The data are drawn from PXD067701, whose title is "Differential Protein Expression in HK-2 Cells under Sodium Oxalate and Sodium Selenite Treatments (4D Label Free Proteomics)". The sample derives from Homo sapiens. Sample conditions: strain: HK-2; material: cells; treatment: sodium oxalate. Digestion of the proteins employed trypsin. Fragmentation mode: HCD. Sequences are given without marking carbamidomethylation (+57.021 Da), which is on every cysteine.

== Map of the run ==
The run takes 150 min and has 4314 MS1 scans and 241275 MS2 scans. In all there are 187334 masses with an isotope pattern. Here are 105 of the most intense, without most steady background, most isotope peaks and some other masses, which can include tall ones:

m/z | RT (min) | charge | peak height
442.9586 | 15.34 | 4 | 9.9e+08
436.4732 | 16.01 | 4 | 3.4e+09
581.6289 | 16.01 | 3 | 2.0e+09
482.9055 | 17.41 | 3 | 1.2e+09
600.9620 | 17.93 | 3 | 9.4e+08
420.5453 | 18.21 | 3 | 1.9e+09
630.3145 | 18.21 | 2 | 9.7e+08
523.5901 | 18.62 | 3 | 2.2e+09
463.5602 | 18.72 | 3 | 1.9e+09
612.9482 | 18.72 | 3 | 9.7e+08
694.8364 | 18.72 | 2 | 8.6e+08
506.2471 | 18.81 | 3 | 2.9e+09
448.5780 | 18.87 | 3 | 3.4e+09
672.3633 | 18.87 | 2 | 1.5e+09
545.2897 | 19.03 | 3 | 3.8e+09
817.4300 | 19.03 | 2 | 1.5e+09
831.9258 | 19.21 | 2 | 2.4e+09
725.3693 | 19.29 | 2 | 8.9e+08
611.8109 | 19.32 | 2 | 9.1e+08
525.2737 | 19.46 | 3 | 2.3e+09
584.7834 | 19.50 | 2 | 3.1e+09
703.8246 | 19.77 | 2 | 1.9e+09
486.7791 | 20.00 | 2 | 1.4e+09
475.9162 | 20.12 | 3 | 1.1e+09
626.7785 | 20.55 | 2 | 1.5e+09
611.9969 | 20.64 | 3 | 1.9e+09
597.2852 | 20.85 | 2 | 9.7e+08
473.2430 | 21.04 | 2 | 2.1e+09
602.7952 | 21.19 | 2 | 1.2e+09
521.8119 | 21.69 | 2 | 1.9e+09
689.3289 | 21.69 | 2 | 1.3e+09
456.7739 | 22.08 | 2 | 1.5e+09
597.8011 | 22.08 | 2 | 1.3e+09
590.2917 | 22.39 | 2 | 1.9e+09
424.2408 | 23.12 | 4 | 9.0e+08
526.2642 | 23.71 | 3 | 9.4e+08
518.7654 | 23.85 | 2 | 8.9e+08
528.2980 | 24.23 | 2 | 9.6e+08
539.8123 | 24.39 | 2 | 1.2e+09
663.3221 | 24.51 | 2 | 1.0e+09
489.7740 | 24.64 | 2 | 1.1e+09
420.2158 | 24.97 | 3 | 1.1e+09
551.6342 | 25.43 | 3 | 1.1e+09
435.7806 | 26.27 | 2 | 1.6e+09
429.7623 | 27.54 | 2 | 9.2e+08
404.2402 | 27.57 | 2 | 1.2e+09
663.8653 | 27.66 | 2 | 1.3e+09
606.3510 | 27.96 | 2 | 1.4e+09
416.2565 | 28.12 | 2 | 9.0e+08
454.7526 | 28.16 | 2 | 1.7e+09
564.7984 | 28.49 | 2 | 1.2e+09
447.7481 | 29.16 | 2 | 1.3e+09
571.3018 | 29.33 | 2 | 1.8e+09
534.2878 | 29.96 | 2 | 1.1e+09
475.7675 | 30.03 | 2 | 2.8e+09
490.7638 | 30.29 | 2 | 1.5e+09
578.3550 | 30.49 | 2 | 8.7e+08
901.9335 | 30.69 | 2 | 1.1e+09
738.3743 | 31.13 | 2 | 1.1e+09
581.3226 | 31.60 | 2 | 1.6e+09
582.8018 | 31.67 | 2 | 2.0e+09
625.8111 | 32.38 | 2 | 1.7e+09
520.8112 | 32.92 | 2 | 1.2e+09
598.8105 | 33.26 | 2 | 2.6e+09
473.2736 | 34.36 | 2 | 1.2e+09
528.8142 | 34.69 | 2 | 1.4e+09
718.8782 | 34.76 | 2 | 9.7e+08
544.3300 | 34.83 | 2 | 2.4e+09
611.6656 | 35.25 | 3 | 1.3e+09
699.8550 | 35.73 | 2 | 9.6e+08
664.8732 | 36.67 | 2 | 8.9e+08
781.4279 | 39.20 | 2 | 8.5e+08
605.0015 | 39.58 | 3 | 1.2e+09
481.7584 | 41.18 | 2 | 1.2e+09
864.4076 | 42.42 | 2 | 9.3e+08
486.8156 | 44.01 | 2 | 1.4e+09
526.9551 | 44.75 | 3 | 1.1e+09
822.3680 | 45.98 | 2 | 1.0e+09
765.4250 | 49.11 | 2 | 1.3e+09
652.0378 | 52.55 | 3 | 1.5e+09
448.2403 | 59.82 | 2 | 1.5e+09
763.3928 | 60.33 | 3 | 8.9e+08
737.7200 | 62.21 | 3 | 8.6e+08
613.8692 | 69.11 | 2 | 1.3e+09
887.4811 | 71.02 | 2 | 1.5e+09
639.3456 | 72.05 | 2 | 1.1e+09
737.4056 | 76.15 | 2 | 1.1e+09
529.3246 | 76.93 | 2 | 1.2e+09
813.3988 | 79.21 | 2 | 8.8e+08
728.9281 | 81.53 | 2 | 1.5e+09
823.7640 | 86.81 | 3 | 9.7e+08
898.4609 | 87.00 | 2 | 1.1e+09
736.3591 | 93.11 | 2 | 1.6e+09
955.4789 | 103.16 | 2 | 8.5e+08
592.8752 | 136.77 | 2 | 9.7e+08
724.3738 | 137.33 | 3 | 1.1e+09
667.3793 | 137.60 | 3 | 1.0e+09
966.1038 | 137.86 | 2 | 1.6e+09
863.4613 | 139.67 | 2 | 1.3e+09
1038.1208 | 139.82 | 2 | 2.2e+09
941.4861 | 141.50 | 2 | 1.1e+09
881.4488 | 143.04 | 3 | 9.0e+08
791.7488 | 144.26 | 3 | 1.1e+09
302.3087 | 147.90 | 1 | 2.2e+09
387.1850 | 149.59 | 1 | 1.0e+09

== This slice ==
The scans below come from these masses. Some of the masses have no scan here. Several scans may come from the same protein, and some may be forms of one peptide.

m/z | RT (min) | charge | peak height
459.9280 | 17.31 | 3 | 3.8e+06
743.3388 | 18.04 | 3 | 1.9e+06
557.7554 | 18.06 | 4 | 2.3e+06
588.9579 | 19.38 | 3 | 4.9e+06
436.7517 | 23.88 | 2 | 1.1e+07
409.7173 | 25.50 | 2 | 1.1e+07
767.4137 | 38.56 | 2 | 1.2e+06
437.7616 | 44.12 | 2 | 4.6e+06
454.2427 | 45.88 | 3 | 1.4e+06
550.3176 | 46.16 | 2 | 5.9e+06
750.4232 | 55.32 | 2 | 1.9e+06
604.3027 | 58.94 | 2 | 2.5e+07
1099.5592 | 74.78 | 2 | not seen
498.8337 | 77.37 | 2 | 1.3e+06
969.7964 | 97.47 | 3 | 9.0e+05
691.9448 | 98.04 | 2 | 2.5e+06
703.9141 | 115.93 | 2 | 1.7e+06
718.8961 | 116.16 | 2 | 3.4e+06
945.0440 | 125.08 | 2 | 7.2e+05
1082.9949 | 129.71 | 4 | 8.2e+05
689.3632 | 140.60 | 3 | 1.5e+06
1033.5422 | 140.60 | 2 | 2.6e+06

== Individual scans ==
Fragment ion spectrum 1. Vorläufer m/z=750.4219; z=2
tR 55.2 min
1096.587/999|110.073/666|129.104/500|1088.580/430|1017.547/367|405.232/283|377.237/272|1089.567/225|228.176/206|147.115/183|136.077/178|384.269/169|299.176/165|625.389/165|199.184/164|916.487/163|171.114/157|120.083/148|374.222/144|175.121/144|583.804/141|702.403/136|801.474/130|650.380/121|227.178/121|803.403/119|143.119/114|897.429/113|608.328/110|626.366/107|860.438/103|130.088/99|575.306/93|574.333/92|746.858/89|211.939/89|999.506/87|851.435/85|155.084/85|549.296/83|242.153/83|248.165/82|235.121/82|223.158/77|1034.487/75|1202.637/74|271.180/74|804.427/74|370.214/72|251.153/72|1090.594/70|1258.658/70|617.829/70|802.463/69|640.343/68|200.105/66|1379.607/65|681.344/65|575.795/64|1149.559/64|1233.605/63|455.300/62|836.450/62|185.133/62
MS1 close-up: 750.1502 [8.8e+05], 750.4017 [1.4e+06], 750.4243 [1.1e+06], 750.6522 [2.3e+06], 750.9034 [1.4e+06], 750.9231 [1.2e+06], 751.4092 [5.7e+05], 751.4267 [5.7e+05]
Putative peptide: GLAGLATDVQTVAQR
How sure: 99%
Runners-up: none
Protein: Proteasome subunit beta type-3 (PSMB3, P49720)
Ions assigned:
1096.587/999 none|110.073/666 none|129.104/500 none|1088.580/430 y10|1017.547/367 y9|405.232/283 none|377.237/272 none|1089.567/225 none|228.176/206 none|147.115/183 none|136.077/178 none|384.269/169 none|299.176/165 b4|625.389/165 none|199.184/164 none|916.487/163 y8|171.114/157 b2|120.083/148 none|374.222/144 y3|175.121/144 y1|583.804/141 none|702.403/136 y6|801.474/130 y7|650.380/121 none|227.178/121 none|803.403/119 none|143.119/114 a2|897.429/113 none|608.328/110 none|626.366/107 none|860.438/103 none|130.088/99 none|575.306/93 none|574.333/92 y5|746.858/89 none|211.939/89 none|999.506/87 none|851.435/85 none|155.084/85 none|549.296/83 none|242.153/83 b3|248.165/82 none|235.121/82 none|223.158/77 none|1034.487/75 none|1202.637/74 none|271.180/74 a4|804.427/74 none|370.214/72 none|251.153/72 none|1090.594/70 none|1258.658/70 none|617.829/70 none|802.463/69 none|640.343/68 none|200.105/66 none|1379.607/65 none|681.344/65 none|575.795/64 none|1149.559/64 none|1233.605/63 none|455.300/62 none|836.450/62 none|185.133/62 none

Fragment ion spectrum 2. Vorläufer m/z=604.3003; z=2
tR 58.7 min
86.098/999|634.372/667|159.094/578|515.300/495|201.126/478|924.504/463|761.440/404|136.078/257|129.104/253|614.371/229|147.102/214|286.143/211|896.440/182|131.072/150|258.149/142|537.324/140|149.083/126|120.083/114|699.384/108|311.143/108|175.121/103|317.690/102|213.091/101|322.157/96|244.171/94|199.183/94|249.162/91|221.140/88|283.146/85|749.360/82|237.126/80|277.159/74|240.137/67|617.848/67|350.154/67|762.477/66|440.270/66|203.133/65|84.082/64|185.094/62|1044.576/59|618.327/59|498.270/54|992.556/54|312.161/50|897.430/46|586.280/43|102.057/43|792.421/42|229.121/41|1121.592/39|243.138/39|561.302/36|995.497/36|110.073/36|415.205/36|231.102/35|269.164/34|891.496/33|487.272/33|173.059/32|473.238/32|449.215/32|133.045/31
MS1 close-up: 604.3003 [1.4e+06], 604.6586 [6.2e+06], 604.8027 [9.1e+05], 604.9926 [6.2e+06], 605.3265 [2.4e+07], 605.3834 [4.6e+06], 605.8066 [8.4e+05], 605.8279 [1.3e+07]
Putative peptide: DPVFDFGTGPR
How sure: 50%
Runners-up: none
Protein: Eukaryotic translation initiation factor 2A (EIF2A, Q9BY44), if the peptide is right
Ions assigned:
86.098/999 none|634.372/667 none|159.094/578 none|515.300/495 none|201.126/478 none|924.504/463 none|761.440/404 none|136.078/257 none|129.104/253 none|614.371/229 none|147.102/214 none|286.143/211 none|896.440/182 y8|131.072/150 none|258.149/142 none|537.324/140 none|149.083/126 none|120.083/114 imm F|699.384/108 none|311.143/108 none|175.121/103 y1|317.690/102 none|213.091/101 b2|322.157/96 none|244.171/94 none|199.183/94 none|249.162/91 none|221.140/88 none|283.146/85 none|749.360/82 y7|237.126/80 none|277.159/74 none|240.137/67 none|617.848/67 none|350.154/67 none|762.477/66 none|440.270/66 none|203.133/65 none|84.082/64 none|185.094/62 a2|1044.576/59 none|618.327/59 none|498.270/54 none|992.556/54 none|312.161/50 b3|897.430/46 none|586.280/43 none|102.057/43 none|792.421/42 none|229.121/41 none|1121.592/39 none|243.138/39 none|561.302/36 none|995.497/36 y9|110.073/36 none|415.205/36 none|231.102/35 none|269.164/34 none|891.496/33 none|487.272/33 y5|173.059/32 none|473.238/32 none|449.215/32 none|133.045/31 none

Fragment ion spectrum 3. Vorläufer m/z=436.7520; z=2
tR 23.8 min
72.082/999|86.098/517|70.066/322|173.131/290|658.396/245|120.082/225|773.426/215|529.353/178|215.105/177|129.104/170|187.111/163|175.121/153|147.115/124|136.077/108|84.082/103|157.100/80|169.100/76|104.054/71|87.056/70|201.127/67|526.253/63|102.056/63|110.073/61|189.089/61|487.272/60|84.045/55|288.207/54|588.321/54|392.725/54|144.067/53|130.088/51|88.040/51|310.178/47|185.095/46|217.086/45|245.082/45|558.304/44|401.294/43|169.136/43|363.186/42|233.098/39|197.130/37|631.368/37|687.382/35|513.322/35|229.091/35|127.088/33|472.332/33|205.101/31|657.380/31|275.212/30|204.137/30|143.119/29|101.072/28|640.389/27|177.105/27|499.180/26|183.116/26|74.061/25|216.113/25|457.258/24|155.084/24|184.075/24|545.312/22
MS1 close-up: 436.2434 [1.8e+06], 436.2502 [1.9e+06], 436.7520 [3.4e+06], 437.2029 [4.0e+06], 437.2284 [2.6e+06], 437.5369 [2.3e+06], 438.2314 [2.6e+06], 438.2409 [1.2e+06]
Putative peptide: VDEGALLR
How sure: 99%
Runners-up: none
Protein: D-3-phosphoglycerate dehydrogenase (PHGDH, O43175)
Ions assigned:
72.082/999 imm V|86.098/517 imm L/I|70.066/322 none|173.131/290 none|658.396/245 y6|120.082/225 none|773.426/215 y7|529.353/178 y5|215.105/177 b2|129.104/170 none|187.111/163 a2|175.121/153 y1|147.115/124 none|136.077/108 none|84.082/103 none|157.100/80 none|169.100/76 none|104.054/71 none|87.056/70 none|201.127/67 none|526.253/63 none|102.056/63 imm E|110.073/61 none|189.089/61 none|487.272/60 none|84.045/55 imm E-18|288.207/54 y2|588.321/54 none|392.725/54 none|144.067/53 none|130.088/51 none|88.040/51 imm D|310.178/47 none|185.095/46 none|217.086/45 int. DE-28|245.082/45 int. DE|558.304/44 none|401.294/43 y3|169.136/43 none|363.186/42 none|233.098/39 none|197.130/37 none|631.368/37 none|687.382/35 none|513.322/35 none|229.091/35 none|127.088/33 none|472.332/33 y4|205.101/31 none|657.380/31 none|275.212/30 none|204.137/30 none|143.119/29 none|101.072/28 none|640.389/27 y6-18|177.105/27 none|499.180/26 none|183.116/26 none|74.061/25 none|216.113/25 none|457.258/24 none|155.084/24 none|184.075/24 none|545.312/22 none

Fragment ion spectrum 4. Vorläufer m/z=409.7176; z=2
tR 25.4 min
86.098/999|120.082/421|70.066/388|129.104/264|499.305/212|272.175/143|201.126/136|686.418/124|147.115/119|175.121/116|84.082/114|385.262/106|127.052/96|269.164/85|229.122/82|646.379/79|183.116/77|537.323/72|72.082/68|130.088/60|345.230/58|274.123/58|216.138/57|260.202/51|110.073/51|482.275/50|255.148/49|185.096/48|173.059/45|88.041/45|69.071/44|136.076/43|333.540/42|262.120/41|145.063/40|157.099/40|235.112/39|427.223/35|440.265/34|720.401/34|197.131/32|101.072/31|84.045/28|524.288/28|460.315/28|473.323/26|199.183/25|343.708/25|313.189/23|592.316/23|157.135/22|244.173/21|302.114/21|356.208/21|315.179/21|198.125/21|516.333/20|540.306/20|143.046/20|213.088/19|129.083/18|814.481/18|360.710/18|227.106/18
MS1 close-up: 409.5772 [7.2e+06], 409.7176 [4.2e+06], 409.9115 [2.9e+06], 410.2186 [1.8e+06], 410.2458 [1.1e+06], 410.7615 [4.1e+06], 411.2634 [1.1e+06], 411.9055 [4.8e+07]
Putative peptide: GDFNLPR
How sure: 98%
Runners-up: none
Protein: Lupus La protein (SSB, P05455)
Ions assigned:
86.098/999 imm L/I|120.082/421 imm F|70.066/388 imm P|129.104/264 none|499.305/212 y4|272.175/143 y2|201.126/136 none|686.418/124 none|147.115/119 none|175.121/116 y1|84.082/114 none|385.262/106 y3|127.052/96 none|269.164/85 none|229.122/82 none|646.379/79 y5|183.116/77 none|537.323/72 none|72.082/68 none|130.088/60 none|345.230/58 none|274.123/58 none|216.138/57 none|260.202/51 none|110.073/51 none|482.275/50 y4-17|255.148/49 y2-17|185.096/48 none|173.059/45 b2|88.041/45 imm D|69.071/44 none|136.076/43 none|333.540/42 none|262.120/41 int. FN|145.063/40 a2|157.099/40 none|235.112/39 none|427.223/35 none|440.265/34 none|720.401/34 none|197.131/32 none|101.072/31 none|84.045/28 none|524.288/28 none|460.315/28 none|473.323/26 none|199.183/25 none|343.708/25 none|313.189/23 none|592.316/23 none|157.135/22 none|244.173/21 none|302.114/21 b3-18|356.208/21 none|315.179/21 y5-17^2+|198.125/21 none|516.333/20 none|540.306/20 none|143.046/20 none|213.088/19 none|129.083/18 none|814.481/18 none|360.710/18 none|227.106/18 none

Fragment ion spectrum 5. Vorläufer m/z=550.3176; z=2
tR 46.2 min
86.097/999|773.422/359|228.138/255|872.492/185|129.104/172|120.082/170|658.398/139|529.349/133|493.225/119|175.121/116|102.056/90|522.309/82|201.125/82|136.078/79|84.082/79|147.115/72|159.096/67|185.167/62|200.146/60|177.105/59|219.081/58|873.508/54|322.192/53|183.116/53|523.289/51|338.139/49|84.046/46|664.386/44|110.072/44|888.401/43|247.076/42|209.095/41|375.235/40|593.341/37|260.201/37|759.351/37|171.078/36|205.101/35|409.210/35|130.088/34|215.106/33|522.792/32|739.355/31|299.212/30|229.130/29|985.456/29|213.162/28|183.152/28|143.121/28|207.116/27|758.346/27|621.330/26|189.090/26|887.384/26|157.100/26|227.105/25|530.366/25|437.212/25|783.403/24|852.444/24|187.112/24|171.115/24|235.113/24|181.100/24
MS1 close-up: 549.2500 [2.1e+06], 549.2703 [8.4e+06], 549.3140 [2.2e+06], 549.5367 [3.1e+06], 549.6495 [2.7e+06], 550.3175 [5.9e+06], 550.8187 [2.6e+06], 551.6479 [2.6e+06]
Against scan 3, the neutral mass is about 227.13 Da heavier. Shared peaks include that scan's y1, y5, y6 and y7.
Putative peptide: GGIVDEGALLR
How sure: 98%
Runners-up: none
Protein: D-3-phosphoglycerate dehydrogenase (PHGDH, O43175)
Ions assigned:
86.097/999 imm L/I|773.422/359 y7|228.138/255 b3|872.492/185 y8|129.104/172 none|120.082/170 none|658.398/139 y6|529.349/133 y5|493.225/119 none|175.121/116 y1|102.056/90 imm E|522.309/82 none|201.125/82 none|136.078/79 none|84.082/79 none|147.115/72 none|159.096/67 none|185.167/62 int. IV-28|200.146/60 none|177.105/59 none|219.081/58 none|873.508/54 none|322.192/53 none|183.116/53 none|523.289/51 none|338.139/49 none|84.046/46 imm E-18|664.386/44 none|110.072/44 none|888.401/43 none|247.076/42 none|209.095/41 none|375.235/40 none|593.341/37 none|260.201/37 none|759.351/37 none|171.078/36 none|205.101/35 none|409.210/35 none|130.088/34 none|215.106/33 int. VD|522.792/32 none|739.355/31 none|299.212/30 none|229.130/29 none|985.456/29 none|213.162/28 int. IV|183.152/28 none|143.121/28 int. GI-28|207.116/27 none|758.346/27 none|621.330/26 none|189.090/26 none|887.384/26 none|157.100/26 none|227.105/25 none|530.366/25 none|437.212/25 none|783.403/24 none|852.444/24 none|187.112/24 int. VD-28|171.115/24 int. GI|235.113/24 none|181.100/24 none

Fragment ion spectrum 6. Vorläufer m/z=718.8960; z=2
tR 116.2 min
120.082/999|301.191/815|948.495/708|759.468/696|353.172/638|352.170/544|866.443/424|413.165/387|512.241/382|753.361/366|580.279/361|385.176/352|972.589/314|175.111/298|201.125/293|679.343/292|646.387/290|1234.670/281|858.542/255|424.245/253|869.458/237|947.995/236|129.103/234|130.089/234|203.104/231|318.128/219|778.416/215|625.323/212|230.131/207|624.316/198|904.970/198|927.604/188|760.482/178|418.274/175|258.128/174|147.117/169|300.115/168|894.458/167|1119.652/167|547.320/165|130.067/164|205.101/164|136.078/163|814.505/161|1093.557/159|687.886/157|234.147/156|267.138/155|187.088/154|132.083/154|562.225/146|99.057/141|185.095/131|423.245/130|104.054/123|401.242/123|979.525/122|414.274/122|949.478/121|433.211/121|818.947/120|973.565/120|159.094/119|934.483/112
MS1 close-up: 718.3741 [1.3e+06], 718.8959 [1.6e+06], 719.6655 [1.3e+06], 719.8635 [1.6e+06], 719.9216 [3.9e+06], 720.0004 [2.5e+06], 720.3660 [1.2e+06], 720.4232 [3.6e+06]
Putative peptide: TTDFNVIVEALSK
How sure: 99%
Runners-up: none
Protein: Lupus La protein (SSB, P05455)
Ions assigned:
120.082/999 imm F|301.191/815 none|948.495/708 none|759.468/696 y7|353.172/638 none|352.170/544 none|866.443/424 none|413.165/387 none|512.241/382 none|753.361/366 none|580.279/361 none|385.176/352 none|972.589/314 y9|175.111/298 a2|201.125/293 none|679.343/292 none|646.387/290 y6|1234.670/281 y11|858.542/255 y8|424.245/253 none|869.458/237 none|947.995/236 none|129.103/234 y1-18|130.089/234 y1-17|203.104/231 b2|318.128/219 b3|778.416/215 none|625.323/212 none|230.131/207 none|624.316/198 none|904.970/198 none|927.604/188 none|760.482/178 none|418.274/175 y4|258.128/174 none|147.117/169 y1|300.115/168 b3-18|894.458/167 none|1119.652/167 y10|547.320/165 y5|130.067/164 none|205.101/164 none|136.078/163 none|814.505/161 none|1093.557/159 none|687.886/157 none|234.147/156 y2|267.138/155 none|187.088/154 none|132.083/154 none|562.225/146 b5-17|99.057/141 none|185.095/131 b2-18|423.245/130 none|104.054/123 none|401.242/123 y4-17|979.525/122 none|414.274/122 none|949.478/121 none|433.211/121 none|818.947/120 none|973.565/120 none|159.094/119 none|934.483/112 none

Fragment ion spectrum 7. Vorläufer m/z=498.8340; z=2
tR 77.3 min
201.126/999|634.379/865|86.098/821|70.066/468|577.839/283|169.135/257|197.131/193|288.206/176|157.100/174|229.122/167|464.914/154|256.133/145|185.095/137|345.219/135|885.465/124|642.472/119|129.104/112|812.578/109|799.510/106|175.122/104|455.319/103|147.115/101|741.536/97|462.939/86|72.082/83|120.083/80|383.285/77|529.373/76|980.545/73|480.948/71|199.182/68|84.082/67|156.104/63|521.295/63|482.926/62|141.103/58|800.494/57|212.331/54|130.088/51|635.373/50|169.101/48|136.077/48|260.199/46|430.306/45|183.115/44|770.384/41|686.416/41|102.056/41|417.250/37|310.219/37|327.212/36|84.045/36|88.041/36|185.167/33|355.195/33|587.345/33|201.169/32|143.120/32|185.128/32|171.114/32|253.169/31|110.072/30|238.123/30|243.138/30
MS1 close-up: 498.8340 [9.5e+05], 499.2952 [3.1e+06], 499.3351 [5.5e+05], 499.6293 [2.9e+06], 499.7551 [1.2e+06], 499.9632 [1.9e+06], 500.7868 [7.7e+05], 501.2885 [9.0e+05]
Putative peptide: SPAVIVGLLK
How sure: 95%
Runners-up: none
Protein: D-3-phosphoglycerate dehydrogenase (PHGDH, O43175)
Ions assigned:
201.126/999 none|634.379/865 none|86.098/821 imm L/I|70.066/468 imm P|577.839/283 none|169.135/257 none|197.131/193 none|288.206/176 none|157.100/174 a2|229.122/167 none|464.914/154 none|256.133/145 b3|185.095/137 b2|345.219/135 none|885.465/124 none|642.472/119 y6|129.104/112 y1-18|812.578/109 y8|799.510/106 none|175.122/104 none|455.319/103 y9^2+|147.115/101 y1|741.536/97 y7|462.939/86 none|72.082/83 imm V|120.083/80 none|383.285/77 none|529.373/76 y5|980.545/73 none|480.948/71 none|199.182/68 none|84.082/67 imm K-17|156.104/63 none|521.295/63 none|482.926/62 none|141.103/58 none|800.494/57 none|212.331/54 none|130.088/51 y1-17|635.373/50 none|169.101/48 none|136.077/48 none|260.199/46 y2|430.306/45 y4|183.115/44 none|770.384/41 none|686.416/41 none|102.056/41 none|417.250/37 none|310.219/37 none|327.212/36 none|84.045/36 none|88.041/36 none|185.167/33 none|355.195/33 b4|587.345/33 none|201.169/32 none|143.120/32 none|185.128/32 none|171.114/32 none|253.169/31 none|110.072/30 none|238.123/30 b3-18|243.138/30 none

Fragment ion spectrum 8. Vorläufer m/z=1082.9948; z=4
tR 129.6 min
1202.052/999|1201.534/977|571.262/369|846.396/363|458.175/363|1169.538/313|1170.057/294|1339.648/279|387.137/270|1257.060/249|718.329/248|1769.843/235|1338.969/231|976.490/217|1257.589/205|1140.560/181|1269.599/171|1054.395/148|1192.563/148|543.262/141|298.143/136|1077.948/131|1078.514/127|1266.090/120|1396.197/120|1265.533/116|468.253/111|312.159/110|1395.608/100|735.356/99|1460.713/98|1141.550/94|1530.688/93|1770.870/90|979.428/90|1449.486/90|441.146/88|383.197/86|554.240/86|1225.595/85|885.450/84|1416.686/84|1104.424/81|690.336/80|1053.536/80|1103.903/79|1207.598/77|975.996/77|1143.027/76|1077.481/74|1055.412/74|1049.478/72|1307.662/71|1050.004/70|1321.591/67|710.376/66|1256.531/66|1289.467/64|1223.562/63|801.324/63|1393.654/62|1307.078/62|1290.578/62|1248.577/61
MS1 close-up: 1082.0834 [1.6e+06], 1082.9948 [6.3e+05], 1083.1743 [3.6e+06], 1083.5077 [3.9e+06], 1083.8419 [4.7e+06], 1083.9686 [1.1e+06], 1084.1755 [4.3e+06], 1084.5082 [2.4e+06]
Putative peptide: no confident match

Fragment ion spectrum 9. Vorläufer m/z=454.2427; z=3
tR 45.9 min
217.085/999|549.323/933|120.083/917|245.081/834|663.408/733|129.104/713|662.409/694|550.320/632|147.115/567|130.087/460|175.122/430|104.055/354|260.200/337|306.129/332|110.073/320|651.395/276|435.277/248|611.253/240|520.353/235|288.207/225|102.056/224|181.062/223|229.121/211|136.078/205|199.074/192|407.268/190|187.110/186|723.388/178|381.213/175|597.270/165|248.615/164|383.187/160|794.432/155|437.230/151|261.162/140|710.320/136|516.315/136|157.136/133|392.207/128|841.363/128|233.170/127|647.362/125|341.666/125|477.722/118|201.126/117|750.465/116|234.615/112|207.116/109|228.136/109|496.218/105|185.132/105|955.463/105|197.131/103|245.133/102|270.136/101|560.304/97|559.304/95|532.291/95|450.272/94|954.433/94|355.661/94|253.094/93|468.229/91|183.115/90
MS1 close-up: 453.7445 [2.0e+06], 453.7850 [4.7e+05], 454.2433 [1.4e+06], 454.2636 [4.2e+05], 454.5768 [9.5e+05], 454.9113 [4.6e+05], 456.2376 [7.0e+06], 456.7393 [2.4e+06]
Putative peptide: DKDHDVMLFLK
How sure: 99%
Runners-up: none
Protein: Ubiquitin carboxyl-terminal hydrolase 7 (USP7, Q93009)
Ions assigned:
217.085/999 none|549.323/933 none|120.083/917 imm F|245.081/834 none|663.408/733 none|129.104/713 y1-18|662.409/694 none|550.320/632 none|147.115/567 y1|130.087/460 y1-17|175.122/430 none|104.055/354 imm M|260.200/337 y2|306.129/332 b5^2+|110.073/320 imm H|651.395/276 y5|435.277/248 none|611.253/240 b5|520.353/235 y4|288.207/225 none|102.056/224 none|181.062/223 none|229.121/211 none|136.078/205 none|199.074/192 none|407.268/190 y3|187.110/186 none|723.388/178 none|381.213/175 none|597.270/165 none|248.615/164 b4^2+|383.187/160 none|794.432/155 none|437.230/151 none|261.162/140 none|710.320/136 b6|516.315/136 none|157.136/133 none|392.207/128 none|841.363/128 b7|233.170/127 none|647.362/125 none|341.666/125 none|477.722/118 b8^2+|201.126/117 none|750.465/116 y6|234.615/112 none|207.116/109 none|228.136/109 none|496.218/105 b4|185.132/105 none|955.463/105 none|197.131/103 none|245.133/102 none|270.136/101 none|560.304/97 none|559.304/95 y9^2+|532.291/95 none|450.272/94 none|954.433/94 b8|355.661/94 b6^2+|253.094/93 none|468.229/91 none|183.115/90 none

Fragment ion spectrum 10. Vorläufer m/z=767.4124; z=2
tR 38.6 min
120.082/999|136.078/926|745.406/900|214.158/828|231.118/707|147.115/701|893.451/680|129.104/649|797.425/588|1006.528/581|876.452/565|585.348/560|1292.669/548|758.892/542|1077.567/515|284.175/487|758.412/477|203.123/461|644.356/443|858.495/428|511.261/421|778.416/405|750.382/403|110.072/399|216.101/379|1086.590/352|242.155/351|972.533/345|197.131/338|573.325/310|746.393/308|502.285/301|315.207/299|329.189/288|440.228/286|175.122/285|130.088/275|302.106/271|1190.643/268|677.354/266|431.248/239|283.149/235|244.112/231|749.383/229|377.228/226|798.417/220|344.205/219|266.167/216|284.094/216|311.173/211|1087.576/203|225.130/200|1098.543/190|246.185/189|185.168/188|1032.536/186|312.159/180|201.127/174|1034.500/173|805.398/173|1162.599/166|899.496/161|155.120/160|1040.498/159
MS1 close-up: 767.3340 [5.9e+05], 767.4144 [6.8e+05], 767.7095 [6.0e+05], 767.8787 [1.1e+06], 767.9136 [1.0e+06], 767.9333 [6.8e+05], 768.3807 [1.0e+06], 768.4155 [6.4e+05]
Putative peptide: QLSQALDTSNVMVK
How sure: 99%
Runners-up: none
Protein: Inverted formin-2 (INF2, Q27J81)
Ions assigned:
120.082/999 none|136.078/926 none|745.406/900 none|214.158/828 a2|231.118/707 none|147.115/701 y1|893.451/680 y8|129.104/649 y1-18|797.425/588 none|1006.528/581 y9|876.452/565 none|585.348/560 none|1292.669/548 y12|758.892/542 p-17^2+|1077.567/515 y10|284.175/487 none|758.412/477 p-18^2+|203.123/461 none|644.356/443 none|858.495/428 none|511.261/421 b5-17|778.416/405 y7|750.382/403 none|110.072/399 none|216.101/379 none|1086.590/352 none|242.155/351 b2|972.533/345 none|197.131/338 none|573.325/310 none|746.393/308 none|502.285/301 none|315.207/299 none|329.189/288 b3|440.228/286 b4-17|175.122/285 none|130.088/275 y1-17|302.106/271 none|1190.643/268 none|677.354/266 y6|431.248/239 none|283.149/235 none|244.112/231 none|749.383/229 none|377.228/226 y3|798.417/220 none|344.205/219 none|266.167/216 none|284.094/216 none|311.173/211 b3-18|1087.576/203 none|225.130/200 b2-17|1098.543/190 none|246.185/189 y2|185.168/188 none|1032.536/186 none|312.159/180 b3-17|201.127/174 none|1034.500/173 none|805.398/173 none|1162.599/166 none|899.496/161 none|155.120/160 none|1040.498/159 b10-18

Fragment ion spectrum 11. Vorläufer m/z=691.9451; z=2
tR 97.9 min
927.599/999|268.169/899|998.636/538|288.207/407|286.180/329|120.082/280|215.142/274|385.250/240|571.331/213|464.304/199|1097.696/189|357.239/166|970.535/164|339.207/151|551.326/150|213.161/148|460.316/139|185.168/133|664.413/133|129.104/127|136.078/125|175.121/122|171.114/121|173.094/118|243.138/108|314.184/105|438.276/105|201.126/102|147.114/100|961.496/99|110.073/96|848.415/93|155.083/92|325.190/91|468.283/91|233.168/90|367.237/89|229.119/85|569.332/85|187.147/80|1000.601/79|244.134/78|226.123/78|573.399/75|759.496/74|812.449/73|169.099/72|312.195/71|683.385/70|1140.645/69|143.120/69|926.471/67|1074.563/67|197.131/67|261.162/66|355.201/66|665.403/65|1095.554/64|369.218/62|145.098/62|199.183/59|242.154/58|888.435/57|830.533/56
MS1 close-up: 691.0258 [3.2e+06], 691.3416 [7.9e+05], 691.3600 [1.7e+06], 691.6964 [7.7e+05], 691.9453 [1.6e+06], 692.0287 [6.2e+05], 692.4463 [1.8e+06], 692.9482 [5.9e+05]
Putative peptide: ATLVAPASVITIVK
How sure: 99%
Runners-up: none
Protein: Transcription factor MafF (MAFF, Q9ULX9)
Ions assigned:
927.599/999 y9|268.169/899 b3-18|998.636/538 y10|288.207/407 none|286.180/329 b3|120.082/280 none|215.142/274 int. TL|385.250/240 b4|571.331/213 none|464.304/199 y9^2+|1097.696/189 y11|357.239/166 none|970.535/164 none|339.207/151 int. VAPA|551.326/150 none|213.161/148 int. LV|460.316/139 y4|185.168/133 int. LV-28|664.413/133 none|129.104/127 y1-18|136.078/125 none|175.121/122 none|171.114/121 int. VA|173.094/118 b2|243.138/108 none|314.184/105 none|438.276/105 b5-18|201.126/102 none|147.114/100 y1|961.496/99 none|110.073/96 none|848.415/93 none|155.083/92 b2-18|325.190/91 none|468.283/91 int. PASVI|233.168/90 none|367.237/89 b4-18|229.119/85 none|569.332/85 int. PASVIT|187.147/80 int. TL-28|1000.601/79 none|244.134/78 none|226.123/78 none|573.399/75 y5|759.496/74 y7|812.449/73 none|169.099/72 int. AP|312.195/71 none|683.385/70 none|1140.645/69 none|143.120/69 int. VA-28|926.471/67 none|1074.563/67 none|197.131/67 int. TL-18|261.162/66 none|355.201/66 int. PASV|665.403/65 none|1095.554/64 none|369.218/62 none|145.098/62 a2|199.183/59 none|242.154/58 none|888.435/57 none|830.533/56 y8

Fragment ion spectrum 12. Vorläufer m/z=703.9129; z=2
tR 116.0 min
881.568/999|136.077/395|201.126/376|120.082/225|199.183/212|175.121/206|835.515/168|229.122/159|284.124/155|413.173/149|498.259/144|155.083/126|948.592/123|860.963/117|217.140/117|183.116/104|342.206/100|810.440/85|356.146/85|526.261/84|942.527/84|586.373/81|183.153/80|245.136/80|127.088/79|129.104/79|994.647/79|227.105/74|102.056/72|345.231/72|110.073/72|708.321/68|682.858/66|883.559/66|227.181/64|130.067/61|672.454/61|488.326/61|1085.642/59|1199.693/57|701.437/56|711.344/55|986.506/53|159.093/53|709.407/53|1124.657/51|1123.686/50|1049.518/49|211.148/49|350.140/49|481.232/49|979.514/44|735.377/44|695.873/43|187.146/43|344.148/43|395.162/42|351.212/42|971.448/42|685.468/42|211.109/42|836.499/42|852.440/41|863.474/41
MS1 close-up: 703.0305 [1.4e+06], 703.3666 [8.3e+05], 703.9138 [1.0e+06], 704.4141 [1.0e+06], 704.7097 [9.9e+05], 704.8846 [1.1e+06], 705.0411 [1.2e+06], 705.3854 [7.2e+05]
Putative peptide: GPEELPVVGQLLR
How sure: 99%
Runners-up: none
Protein: Testis-expressed protein 10 (TEX10, Q9NXF1)
Ions assigned:
881.568/999 y8|136.077/395 none|201.126/376 none|120.082/225 none|199.183/212 none|175.121/206 y1|835.515/168 none|229.122/159 none|284.124/155 b3|413.173/149 b4|498.259/144 a5|155.083/126 b2|948.592/123 none|860.963/117 none|217.140/117 none|183.116/104 none|342.206/100 none|810.440/85 none|356.146/85 none|526.261/84 b5|942.527/84 none|586.373/81 y5|183.153/80 none|245.136/80 none|127.088/79 a2|129.104/79 none|994.647/79 y9|227.105/74 none|102.056/72 imm E|345.231/72 none|110.073/72 none|708.321/68 none|682.858/66 none|883.559/66 none|227.181/64 none|130.067/61 none|672.454/61 none|488.326/61 none|1085.642/59 none|1199.693/57 none|701.437/56 none|711.344/55 none|986.506/53 none|159.093/53 none|709.407/53 none|1124.657/51 none|1123.686/50 y10|1049.518/49 none|211.148/49 none|350.140/49 none|481.232/49 none|979.514/44 none|735.377/44 none|695.873/43 none|187.146/43 none|344.148/43 none|395.162/42 b4-18|351.212/42 none|971.448/42 none|685.468/42 none|211.109/42 none|836.499/42 none|852.440/41 none|863.474/41 none

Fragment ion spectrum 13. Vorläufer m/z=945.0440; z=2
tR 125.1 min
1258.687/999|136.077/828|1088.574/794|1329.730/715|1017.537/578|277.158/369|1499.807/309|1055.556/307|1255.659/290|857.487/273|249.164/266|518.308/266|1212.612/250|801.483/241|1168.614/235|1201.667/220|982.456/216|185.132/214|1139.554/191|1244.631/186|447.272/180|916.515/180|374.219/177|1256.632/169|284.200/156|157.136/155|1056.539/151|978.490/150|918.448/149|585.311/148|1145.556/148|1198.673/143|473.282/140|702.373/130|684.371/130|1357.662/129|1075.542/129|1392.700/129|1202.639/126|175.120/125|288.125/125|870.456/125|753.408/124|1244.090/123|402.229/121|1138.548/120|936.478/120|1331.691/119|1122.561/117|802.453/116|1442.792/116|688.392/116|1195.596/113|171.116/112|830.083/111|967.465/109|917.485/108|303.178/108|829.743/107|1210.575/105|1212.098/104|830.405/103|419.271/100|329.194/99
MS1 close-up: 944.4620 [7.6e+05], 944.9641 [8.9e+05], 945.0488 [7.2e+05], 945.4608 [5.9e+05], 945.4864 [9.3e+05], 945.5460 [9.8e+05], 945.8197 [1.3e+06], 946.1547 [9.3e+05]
Against scan 1, this peptide measures about 389.24 Da heavier. Shared peaks include that scan's y1, y3, y9 and y10.
Putative peptide: LYIGLAGLATDVQTVAQR
How sure: 99%
Runners-up: none
Protein: Proteasome subunit beta type-3 (PSMB3, P49720)
Ions assigned:
1258.687/999 y12|136.077/828 imm Y|1088.574/794 y10|1329.730/715 y13|1017.537/578 y9|277.158/369 b2|1499.807/309 y15|1055.556/307 none|1255.659/290 none|857.487/273 none|249.164/266 a2|518.308/266 none|1212.612/250 none|801.483/241 b8|1168.614/235 none|1201.667/220 y11|982.456/216 none|185.132/214 none|1139.554/191 none|1244.631/186 none|447.272/180 none|916.515/180 none|374.219/177 y3|1256.632/169 none|284.200/156 int. IGL|157.136/155 none|1056.539/151 none|978.490/150 none|918.448/149 none|585.311/148 none|1145.556/148 none|1198.673/143 none|473.282/140 y4|702.373/130 none|684.371/130 y6-18|1357.662/129 none|1075.542/129 none|1392.700/129 none|1202.639/126 none|175.120/125 y1|288.125/125 none|870.456/125 none|753.408/124 none|1244.090/123 none|402.229/121 none|1138.548/120 none|936.478/120 none|1331.691/119 none|1122.561/117 none|802.453/116 none|1442.792/116 y14|688.392/116 b7|1195.596/113 none|171.116/112 none|830.083/111 none|967.465/109 none|917.485/108 none|303.178/108 y2|829.743/107 none|1210.575/105 none|1212.098/104 none|830.405/103 none|419.271/100 none|329.194/99 none

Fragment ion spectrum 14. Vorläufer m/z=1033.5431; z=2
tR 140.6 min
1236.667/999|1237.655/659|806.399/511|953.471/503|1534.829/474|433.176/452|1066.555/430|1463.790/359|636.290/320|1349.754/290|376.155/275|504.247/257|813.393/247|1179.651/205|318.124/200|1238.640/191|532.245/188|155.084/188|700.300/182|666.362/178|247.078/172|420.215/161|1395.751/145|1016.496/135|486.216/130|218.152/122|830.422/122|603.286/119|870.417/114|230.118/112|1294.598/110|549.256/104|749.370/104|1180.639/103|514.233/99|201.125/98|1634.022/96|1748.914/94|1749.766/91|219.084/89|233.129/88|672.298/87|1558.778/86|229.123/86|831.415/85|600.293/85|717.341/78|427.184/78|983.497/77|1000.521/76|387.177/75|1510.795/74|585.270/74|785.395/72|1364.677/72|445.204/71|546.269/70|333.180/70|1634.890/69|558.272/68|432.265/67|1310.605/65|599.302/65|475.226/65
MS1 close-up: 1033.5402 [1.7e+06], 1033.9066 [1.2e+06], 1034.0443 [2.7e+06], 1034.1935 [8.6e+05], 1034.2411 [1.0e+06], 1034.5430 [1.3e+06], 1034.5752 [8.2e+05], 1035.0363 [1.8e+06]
Putative peptide: GPYDVANLGLLFGLSESDAK
How sure: 99%
Runners-up: none
Protein: Ribonuclease P protein subunit p30 (RPP30, P78346)
Ions assigned:
1236.667/999 y12|1237.655/659 none|806.399/511 y8|953.471/503 y9|1534.829/474 y15|433.176/452 b4|1066.555/430 y10|1463.790/359 y14|636.290/320 y6|1349.754/290 y13|376.155/275 int. PYD|504.247/257 none|813.393/247 b8-17|1179.651/205 y11|318.124/200 none|1238.640/191 none|532.245/188 b5|155.084/188 b2|700.300/182 b7-17|666.362/178 y13-18^2+|247.078/172 none|420.215/161 y4|1395.751/145 none|1016.496/135 none|486.216/130 none|218.152/122 y2|830.422/122 b8|603.286/119 b6|870.417/114 b9-17|230.118/112 none|1294.598/110 none|549.256/104 y5|749.370/104 y7|1180.639/103 none|514.233/99 b5-18|201.125/98 y2-17|1634.022/96 none|1748.914/94 y17|1749.766/91 none|219.084/89 none|233.129/88 none|672.298/87 none|1558.778/86 none|229.123/86 none|831.415/85 none|600.293/85 none|717.341/78 none|427.184/78 none|983.497/77 b10-17|1000.521/76 b10|387.177/75 none|1510.795/74 none|585.270/74 b6-18|785.395/72 none|1364.677/72 none|445.204/71 none|546.269/70 none|333.180/70 y3|1634.890/69 none|558.272/68 none|432.265/67 none|1310.605/65 none|599.302/65 none|475.226/65 int. PYDV

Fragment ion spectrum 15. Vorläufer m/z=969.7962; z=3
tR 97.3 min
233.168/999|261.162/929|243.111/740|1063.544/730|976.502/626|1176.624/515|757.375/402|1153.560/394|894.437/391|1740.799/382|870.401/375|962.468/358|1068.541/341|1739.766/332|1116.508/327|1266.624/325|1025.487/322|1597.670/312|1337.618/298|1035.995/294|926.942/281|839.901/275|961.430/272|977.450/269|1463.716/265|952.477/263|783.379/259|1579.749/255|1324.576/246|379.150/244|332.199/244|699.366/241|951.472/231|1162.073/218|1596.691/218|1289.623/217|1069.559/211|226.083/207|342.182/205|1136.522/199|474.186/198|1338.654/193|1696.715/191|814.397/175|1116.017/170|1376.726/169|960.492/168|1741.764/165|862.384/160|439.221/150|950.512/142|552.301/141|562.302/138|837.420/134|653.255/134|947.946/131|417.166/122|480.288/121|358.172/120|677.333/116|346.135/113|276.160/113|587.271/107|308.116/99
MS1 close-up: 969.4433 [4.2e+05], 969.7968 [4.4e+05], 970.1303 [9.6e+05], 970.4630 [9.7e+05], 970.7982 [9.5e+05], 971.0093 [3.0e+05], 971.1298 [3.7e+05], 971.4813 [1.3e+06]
Putative peptide: LFATDECFAICNQALQMHGGYGYLK
How sure: 99%
Runners-up: none
Protein: Isobutyryl-CoA dehydrogenase, mitochondrial (ACAD8, Q9UKU7)
Ions assigned:
233.168/999 a2|261.162/929 b2|243.111/740 none|1063.544/730 none|976.502/626 none|1176.624/515 none|757.375/402 y7|1153.560/394 y10|894.437/391 y8|1740.799/382 none|870.401/375 y15^2+|962.468/358 y17^2+|1068.541/341 none|1739.766/332 y15|1116.508/327 none|1266.624/325 y11|1025.487/322 y9|1597.670/312 none|1337.618/298 none|1035.995/294 y18^2+|926.942/281 y16^2+|839.901/275 none|961.430/272 none|977.450/269 none|1463.716/265 none|952.477/263 none|783.379/259 none|1579.749/255 y14|1324.576/246 b23^2+|379.150/244 none|332.199/244 b3|699.366/241 none|951.472/231 none|1162.073/218 none|1596.691/218 none|1289.623/217 none|1069.559/211 none|226.083/207 none|342.182/205 none|1136.522/199 y10-17|474.186/198 none|1338.654/193 none|1696.715/191 none|814.397/175 none|1116.017/170 y19^2+|1376.726/169 none|960.492/168 none|1741.764/165 none|862.384/160 none|439.221/150 y8-17^2+|950.512/142 none|552.301/141 none|562.302/138 none|837.420/134 none|653.255/134 none|947.946/131 none|417.166/122 none|480.288/121 y4|358.172/120 none|677.333/116 none|346.135/113 none|276.160/113 none|587.271/107 none|308.116/99 none

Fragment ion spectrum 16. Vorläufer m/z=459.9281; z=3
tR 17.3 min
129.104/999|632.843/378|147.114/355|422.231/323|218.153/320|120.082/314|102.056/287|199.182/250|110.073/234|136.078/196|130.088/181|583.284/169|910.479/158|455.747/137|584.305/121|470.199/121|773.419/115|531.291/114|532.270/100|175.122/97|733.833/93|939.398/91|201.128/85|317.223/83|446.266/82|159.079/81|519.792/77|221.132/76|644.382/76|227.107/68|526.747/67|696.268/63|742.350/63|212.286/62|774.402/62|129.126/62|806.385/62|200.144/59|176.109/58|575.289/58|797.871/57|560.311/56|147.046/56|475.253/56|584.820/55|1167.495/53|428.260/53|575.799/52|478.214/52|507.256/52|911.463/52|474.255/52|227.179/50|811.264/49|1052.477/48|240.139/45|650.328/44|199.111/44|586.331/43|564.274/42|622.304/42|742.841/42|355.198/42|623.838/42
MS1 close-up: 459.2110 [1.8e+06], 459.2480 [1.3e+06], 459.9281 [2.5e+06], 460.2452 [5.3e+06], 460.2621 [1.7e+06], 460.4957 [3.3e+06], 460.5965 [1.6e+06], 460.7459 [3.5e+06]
Putative peptide: LPEKHEIENLR
How sure: 99%
Runners-up: none
Protein: Inverted formin-2 (INF2, Q27J81)
Ions assigned:
129.104/999 none|632.843/378 y10^2+|147.114/355 none|422.231/323 y10^3+|218.153/320 none|120.082/314 none|102.056/287 imm E|199.182/250 none|110.073/234 imm H|136.078/196 none|130.088/181 none|583.284/169 none|910.479/158 y7|455.747/137 y7^2+|584.305/121 y9^2+|470.199/121 none|773.419/115 y6|531.291/114 y4|532.270/100 none|175.122/97 y1|733.833/93 none|939.398/91 none|201.128/85 none|317.223/83 none|446.266/82 none|159.079/81 none|519.792/77 y8^2+|221.132/76 none|644.382/76 y5|227.107/68 none|526.747/67 none|696.268/63 none|742.350/63 none|212.286/62 none|774.402/62 none|129.126/62 none|806.385/62 none|200.144/59 none|176.109/58 none|575.289/58 none|797.871/57 none|560.311/56 none|147.046/56 none|475.253/56 none|584.820/55 none|1167.495/53 none|428.260/53 none|575.799/52 y9-17^2+|478.214/52 none|507.256/52 none|911.463/52 none|474.255/52 none|227.179/50 none|811.264/49 none|1052.477/48 none|240.139/45 none|650.328/44 none|199.111/44 none|586.331/43 none|564.274/42 none|622.304/42 none|742.841/42 none|355.198/42 int. PEK|623.838/42 y10-18^2+

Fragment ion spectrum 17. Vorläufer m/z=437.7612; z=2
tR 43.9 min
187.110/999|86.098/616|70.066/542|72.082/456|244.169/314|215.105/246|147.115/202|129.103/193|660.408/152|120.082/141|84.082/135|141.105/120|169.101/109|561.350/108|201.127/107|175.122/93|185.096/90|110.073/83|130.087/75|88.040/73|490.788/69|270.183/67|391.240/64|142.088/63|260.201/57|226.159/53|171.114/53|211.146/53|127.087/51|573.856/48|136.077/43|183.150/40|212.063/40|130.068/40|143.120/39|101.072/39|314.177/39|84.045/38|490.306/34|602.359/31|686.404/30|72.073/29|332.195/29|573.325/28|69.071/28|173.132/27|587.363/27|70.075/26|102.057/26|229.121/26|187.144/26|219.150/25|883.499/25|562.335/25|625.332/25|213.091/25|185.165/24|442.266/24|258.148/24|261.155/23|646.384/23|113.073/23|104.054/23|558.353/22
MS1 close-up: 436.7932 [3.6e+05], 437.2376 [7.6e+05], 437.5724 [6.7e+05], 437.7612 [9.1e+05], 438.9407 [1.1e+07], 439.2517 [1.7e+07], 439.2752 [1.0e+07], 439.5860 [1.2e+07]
Putative peptide: DVVAVFPK
How sure: 99%
Runners-up: none
Protein: Ribonuclease P protein subunit p30 (RPP30, P78346)
Ions assigned:
187.110/999 a2|86.098/616 none|70.066/542 imm P|72.082/456 imm V|244.169/314 y2|215.105/246 b2|147.115/202 y1|129.103/193 y1-18|660.408/152 y6|120.082/141 imm F|84.082/135 imm K-17|141.105/120 none|169.101/109 none|561.350/108 y5|201.127/107 none|175.122/93 none|185.096/90 none|110.073/83 none|130.087/75 y1-17|88.040/73 a1|490.788/69 none|270.183/67 int. VVA|391.240/64 y3|142.088/63 none|260.201/57 none|226.159/53 y2-18|171.114/53 int. VA|211.146/53 none|127.087/51 none|573.856/48 none|136.077/43 none|183.150/40 none|212.063/40 none|130.068/40 none|143.120/39 int. VA-28|101.072/39 none|314.177/39 b3|84.045/38 none|490.306/34 y4|602.359/31 none|686.404/30 none|72.073/29 none|332.195/29 none|573.325/28 none|69.071/28 none|173.132/27 none|587.363/27 none|70.075/26 none|102.057/26 none|229.121/26 none|187.144/26 none|219.150/25 none|883.499/25 none|562.335/25 none|625.332/25 none|213.091/25 none|185.165/24 none|442.266/24 none|258.148/24 none|261.155/23 none|646.384/23 none|113.073/23 none|104.054/23 none|558.353/22 none

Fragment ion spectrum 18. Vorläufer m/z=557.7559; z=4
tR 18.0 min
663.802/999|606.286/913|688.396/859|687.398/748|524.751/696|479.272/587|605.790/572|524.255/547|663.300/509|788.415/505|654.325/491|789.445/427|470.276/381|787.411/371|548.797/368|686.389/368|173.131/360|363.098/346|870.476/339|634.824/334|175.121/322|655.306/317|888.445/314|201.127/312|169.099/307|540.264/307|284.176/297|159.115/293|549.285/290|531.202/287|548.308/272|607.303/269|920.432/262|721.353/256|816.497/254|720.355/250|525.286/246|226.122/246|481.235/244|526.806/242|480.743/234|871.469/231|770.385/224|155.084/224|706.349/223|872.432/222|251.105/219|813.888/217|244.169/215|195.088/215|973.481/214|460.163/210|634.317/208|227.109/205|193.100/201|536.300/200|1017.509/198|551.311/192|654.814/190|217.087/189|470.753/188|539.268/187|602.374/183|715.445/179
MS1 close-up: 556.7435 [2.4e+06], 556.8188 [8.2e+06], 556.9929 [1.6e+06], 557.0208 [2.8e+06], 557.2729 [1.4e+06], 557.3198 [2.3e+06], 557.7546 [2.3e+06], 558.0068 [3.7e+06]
Putative peptide: CSDPAASEAQTHTAFPTGDHK
How sure: 90%
Runners-up: none
Protein: Junctional cadherin 5-associated protein (JCAD, Q9P266)
Ions assigned:
663.802/999 none|606.286/913 y11^2+|688.396/859 none|687.398/748 none|524.751/696 none|479.272/587 none|605.790/572 none|524.255/547 none|663.300/509 none|788.415/505 none|654.325/491 y6|789.445/427 none|470.276/381 none|787.411/371 none|548.797/368 none|686.389/368 none|173.131/360 none|363.098/346 b3|870.476/339 none|634.824/334 none|175.121/322 none|655.306/317 none|888.445/314 none|201.127/312 none|169.099/307 none|540.264/307 none|284.176/297 y2|159.115/293 none|549.285/290 none|531.202/287 none|548.308/272 none|607.303/269 none|920.432/262 none|721.353/256 none|816.497/254 none|720.355/250 none|525.286/246 none|226.122/246 none|481.235/244 none|526.806/242 none|480.743/234 none|871.469/231 none|770.385/224 none|155.084/224 none|706.349/223 none|872.432/222 y8|251.105/219 none|813.888/217 y15^2+|244.169/215 none|195.088/215 none|973.481/214 y9|460.163/210 none|634.317/208 none|227.109/205 none|193.100/201 none|536.300/200 none|1017.509/198 none|551.311/192 none|654.814/190 none|217.087/189 none|470.753/188 none|539.268/187 y5-18|602.374/183 none|715.445/179 none

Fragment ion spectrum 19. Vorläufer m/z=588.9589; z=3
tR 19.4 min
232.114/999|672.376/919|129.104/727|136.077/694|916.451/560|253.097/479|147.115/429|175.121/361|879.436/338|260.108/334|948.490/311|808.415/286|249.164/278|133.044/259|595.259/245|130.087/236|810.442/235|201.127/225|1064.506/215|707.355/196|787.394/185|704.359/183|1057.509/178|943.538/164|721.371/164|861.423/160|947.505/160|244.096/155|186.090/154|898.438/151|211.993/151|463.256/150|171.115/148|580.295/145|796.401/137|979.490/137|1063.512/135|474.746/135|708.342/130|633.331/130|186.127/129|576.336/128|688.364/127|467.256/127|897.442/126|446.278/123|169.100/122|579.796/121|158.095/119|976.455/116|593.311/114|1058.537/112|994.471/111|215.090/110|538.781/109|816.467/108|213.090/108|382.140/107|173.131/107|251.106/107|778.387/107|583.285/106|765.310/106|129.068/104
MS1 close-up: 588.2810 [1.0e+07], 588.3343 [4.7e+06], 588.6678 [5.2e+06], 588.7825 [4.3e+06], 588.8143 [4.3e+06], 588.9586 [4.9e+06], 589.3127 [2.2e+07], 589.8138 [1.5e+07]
Putative peptide: DHENVISCPHLGASTK
How sure: 90%
Runners-up: none
Protein: D-3-phosphoglycerate dehydrogenase (PHGDH, O43175)
Ions assigned:
232.114/999 none|672.376/919 none|129.104/727 y1-18|136.077/694 none|916.451/560 none|253.097/479 b2|147.115/429 y1|175.121/361 none|879.436/338 none|260.108/334 none|948.490/311 none|808.415/286 none|249.164/278 none|133.044/259 imm C(cam)|595.259/245 b10^2+|130.087/236 y1-17|810.442/235 y8|201.127/225 none|1064.506/215 none|707.355/196 none|787.394/185 none|704.359/183 none|1057.509/178 y10|943.538/164 none|721.371/164 none|861.423/160 none|947.505/160 none|244.096/155 none|186.090/154 none|898.438/151 none|211.993/151 none|463.256/150 y5|171.115/148 none|580.295/145 none|796.401/137 none|979.490/137 none|1063.512/135 none|474.746/135 none|708.342/130 b6|633.331/130 none|186.127/129 none|576.336/128 y6|688.364/127 none|467.256/127 none|897.442/126 none|446.278/123 none|169.100/122 none|579.796/121 none|158.095/119 none|976.455/116 none|593.311/114 none|1058.537/112 none|994.471/111 none|215.090/110 none|538.781/109 none|816.467/108 none|213.090/108 none|382.140/107 b3|173.131/107 none|251.106/107 none|778.387/107 none|583.285/106 p-17^3+|765.310/106 none|129.068/104 none

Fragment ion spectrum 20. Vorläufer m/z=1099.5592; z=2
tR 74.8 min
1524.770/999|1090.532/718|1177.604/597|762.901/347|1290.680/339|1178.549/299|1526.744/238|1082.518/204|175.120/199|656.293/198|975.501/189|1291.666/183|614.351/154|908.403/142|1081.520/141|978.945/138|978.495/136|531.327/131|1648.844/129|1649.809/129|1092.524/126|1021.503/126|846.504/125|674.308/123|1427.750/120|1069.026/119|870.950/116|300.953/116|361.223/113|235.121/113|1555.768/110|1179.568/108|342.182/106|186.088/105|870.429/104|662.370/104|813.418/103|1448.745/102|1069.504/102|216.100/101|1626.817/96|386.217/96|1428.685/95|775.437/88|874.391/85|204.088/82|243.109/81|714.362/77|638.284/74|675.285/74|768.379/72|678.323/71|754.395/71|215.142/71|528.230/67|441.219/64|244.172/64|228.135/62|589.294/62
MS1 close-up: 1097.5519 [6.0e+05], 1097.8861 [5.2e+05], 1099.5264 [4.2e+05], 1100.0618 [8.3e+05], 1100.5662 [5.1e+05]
Putative peptide: ELSENTPHLSDEALMGLSVR
How sure: 99%
Runners-up: none
Protein: Transcription factor MafF (MAFF, Q9ULX9)
Ions assigned:
1524.770/999 y14|1090.532/718 p-18^2+|1177.604/597 y11|762.901/347 y14^2+|1290.680/339 y12|1178.549/299 none|1526.744/238 none|1082.518/204 none|175.120/199 y1|656.293/198 b6-18|975.501/189 none|1291.666/183 none|614.351/154 none|908.403/142 b8|1081.520/141 none|978.945/138 none|978.495/136 y18^2+|531.327/131 y5|1648.844/129 none|1649.809/129 none|1092.524/126 none|1021.503/126 b9|846.504/125 y8|674.308/123 b6|1427.750/120 y13|1069.026/119 none|870.950/116 none|300.953/116 none|361.223/113 y3|235.121/113 int. PH|1555.768/110 none|1179.568/108 none|342.182/106 none|186.088/105 none|870.429/104 y16^2+|662.370/104 y6|813.418/103 y15^2+|1448.745/102 none|1069.504/102 none|216.100/101 int. NT|1626.817/96 none|386.217/96 none|1428.685/95 none|775.437/88 y7|874.391/85 none|204.088/82 none|243.109/81 none|714.362/77 y13^2+|638.284/74 none|675.285/74 none|768.379/72 none|678.323/71 none|754.395/71 y14-17^2+|215.142/71 a2|528.230/67 none|441.219/64 none|244.172/64 none|228.135/62 none|589.294/62 y11^2+

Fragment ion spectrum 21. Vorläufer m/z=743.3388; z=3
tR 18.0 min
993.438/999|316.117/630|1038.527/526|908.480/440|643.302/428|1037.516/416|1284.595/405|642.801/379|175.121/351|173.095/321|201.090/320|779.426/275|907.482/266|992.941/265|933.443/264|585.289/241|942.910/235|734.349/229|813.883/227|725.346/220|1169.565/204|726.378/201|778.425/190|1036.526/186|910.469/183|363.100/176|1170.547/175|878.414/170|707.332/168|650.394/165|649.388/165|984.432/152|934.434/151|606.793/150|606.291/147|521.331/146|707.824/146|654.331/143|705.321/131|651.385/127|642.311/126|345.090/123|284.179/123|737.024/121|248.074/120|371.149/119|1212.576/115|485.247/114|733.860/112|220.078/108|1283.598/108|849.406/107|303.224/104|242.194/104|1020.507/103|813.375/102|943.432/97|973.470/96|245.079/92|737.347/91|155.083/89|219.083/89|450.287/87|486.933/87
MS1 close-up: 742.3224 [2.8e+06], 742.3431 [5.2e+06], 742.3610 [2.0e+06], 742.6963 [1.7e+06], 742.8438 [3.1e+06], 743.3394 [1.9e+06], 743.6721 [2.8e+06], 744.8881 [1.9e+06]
Same neutral mass as scan 18, in a different charge state and at about the same time. The peaks in common include scan 18's b3, y2, y6, y9, y11^2+ and y15^2+.
Putative peptide: CSDPAASEAQTHTAFPTGDHK
How sure: 90%
Runners-up: none
Protein: Junctional cadherin 5-associated protein (JCAD, Q9P266)
Ions assigned:
993.438/999 none|316.117/630 none|1038.527/526 none|908.480/440 none|643.302/428 none|1037.516/416 none|1284.595/405 none|642.801/379 none|175.121/351 none|173.095/321 none|201.090/320 none|779.426/275 none|907.482/266 none|992.941/265 none|933.443/264 y18^2+|585.289/241 none|942.910/235 none|734.349/229 none|813.883/227 y15^2+|725.346/220 none|1169.565/204 none|726.378/201 none|778.425/190 none|1036.526/186 none|910.469/183 none|363.100/176 b3|1170.547/175 none|878.414/170 none|707.332/168 none|650.394/165 none|649.388/165 none|984.432/152 none|934.434/151 none|606.793/150 y11^2+ M+1|606.291/147 y11^2+|521.331/146 none|707.824/146 none|654.331/143 y6|705.321/131 none|651.385/127 none|642.311/126 none|345.090/123 b3-18|284.179/123 y2|737.024/121 none|248.074/120 b2|371.149/119 none|1212.576/115 none|485.247/114 none|733.860/112 none|220.078/108 a2|1283.598/108 none|849.406/107 y16^2+|303.224/104 none|242.194/104 none|1020.507/103 none|813.375/102 none|943.432/97 none|973.470/96 y9|245.079/92 none|737.347/91 none|155.083/89 none|219.083/89 none|450.287/87 none|486.933/87 none

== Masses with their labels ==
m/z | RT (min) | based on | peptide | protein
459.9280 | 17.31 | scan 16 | LPEKHEIENLR | INF2
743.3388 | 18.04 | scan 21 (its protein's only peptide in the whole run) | CSDPAASEAQTHTAFPTGDHK | JCAD (rests on one peptide)
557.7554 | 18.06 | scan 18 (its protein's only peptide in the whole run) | CSDPAASEAQTHTAFPTGDHK | JCAD (rests on one peptide)
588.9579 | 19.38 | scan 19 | DHENVISCPHLGASTK | PHGDH
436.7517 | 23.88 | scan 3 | VDEGALLR | PHGDH
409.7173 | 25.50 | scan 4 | GDFNLPR | SSB
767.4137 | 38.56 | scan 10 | QLSQALDTSNVMVK | INF2
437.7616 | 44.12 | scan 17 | DVVAVFPK | RPP30
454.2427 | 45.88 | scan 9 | DKDHDVMLFLK | USP7
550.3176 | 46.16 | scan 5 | GGIVDEGALLR | PHGDH
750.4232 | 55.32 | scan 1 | GLAGLATDVQTVAQR | PSMB3
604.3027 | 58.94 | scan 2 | DPVFDFGTGPR (uncertain) | EIF2A, if the peptide is right
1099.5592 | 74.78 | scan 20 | ELSENTPHLSDEALMGLSVR | MAFF
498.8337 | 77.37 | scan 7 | SPAVIVGLLK | PHGDH
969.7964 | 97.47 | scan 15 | LFATDECFAICNQALQMHGGYGYLK | ACAD8
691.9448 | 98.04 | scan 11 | ATLVAPASVITIVK | MAFF
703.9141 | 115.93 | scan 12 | GPEELPVVGQLLR | TEX10
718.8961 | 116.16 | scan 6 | TTDFNVIVEALSK | SSB
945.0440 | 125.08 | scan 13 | LYIGLAGLATDVQTVAQR | PSMB3
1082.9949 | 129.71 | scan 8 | unknown | -
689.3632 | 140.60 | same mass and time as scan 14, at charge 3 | GPYDVANLGLLFGLSESDAK | RPP30
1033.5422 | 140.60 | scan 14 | GPYDVANLGLLFGLSESDAK | RPP30

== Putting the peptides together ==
- Scans 1 and 13: 2 peptides of Proteasome subunit beta type-3 (PSMB3, P49720). These scans cover residues 49-66 of its 205 residues.
- Scans 3, 5, 7 and 19: 4 peptides of D-3-phosphoglycerate dehydrogenase (PHGDH, O43175). These scans cover residues 237-247, 274-289 and 371-380 of its 533 residues.
- Scans 4 and 6: 2 peptides of Lupus La protein (SSB, P05455). These scans cover residues 26-32 and 62-74 of its 408 residues.
- Scans 10 and 16: 2 peptides of Inverted formin-2 (INF2, Q27J81). These scans cover residues 127-140 and 679-689 of its 1249 residues.
- Scans 11 and 20: 2 peptides of Transcription factor MafF (MAFF, Q9ULX9). These scans cover residues 16-35 and 128-141 of its 164 residues.
- Scans 14 and 17: 2 peptides of Ribonuclease P protein subunit p30 (RPP30, P78346). These scans cover residues 101-108 and 199-218 of its 268 residues.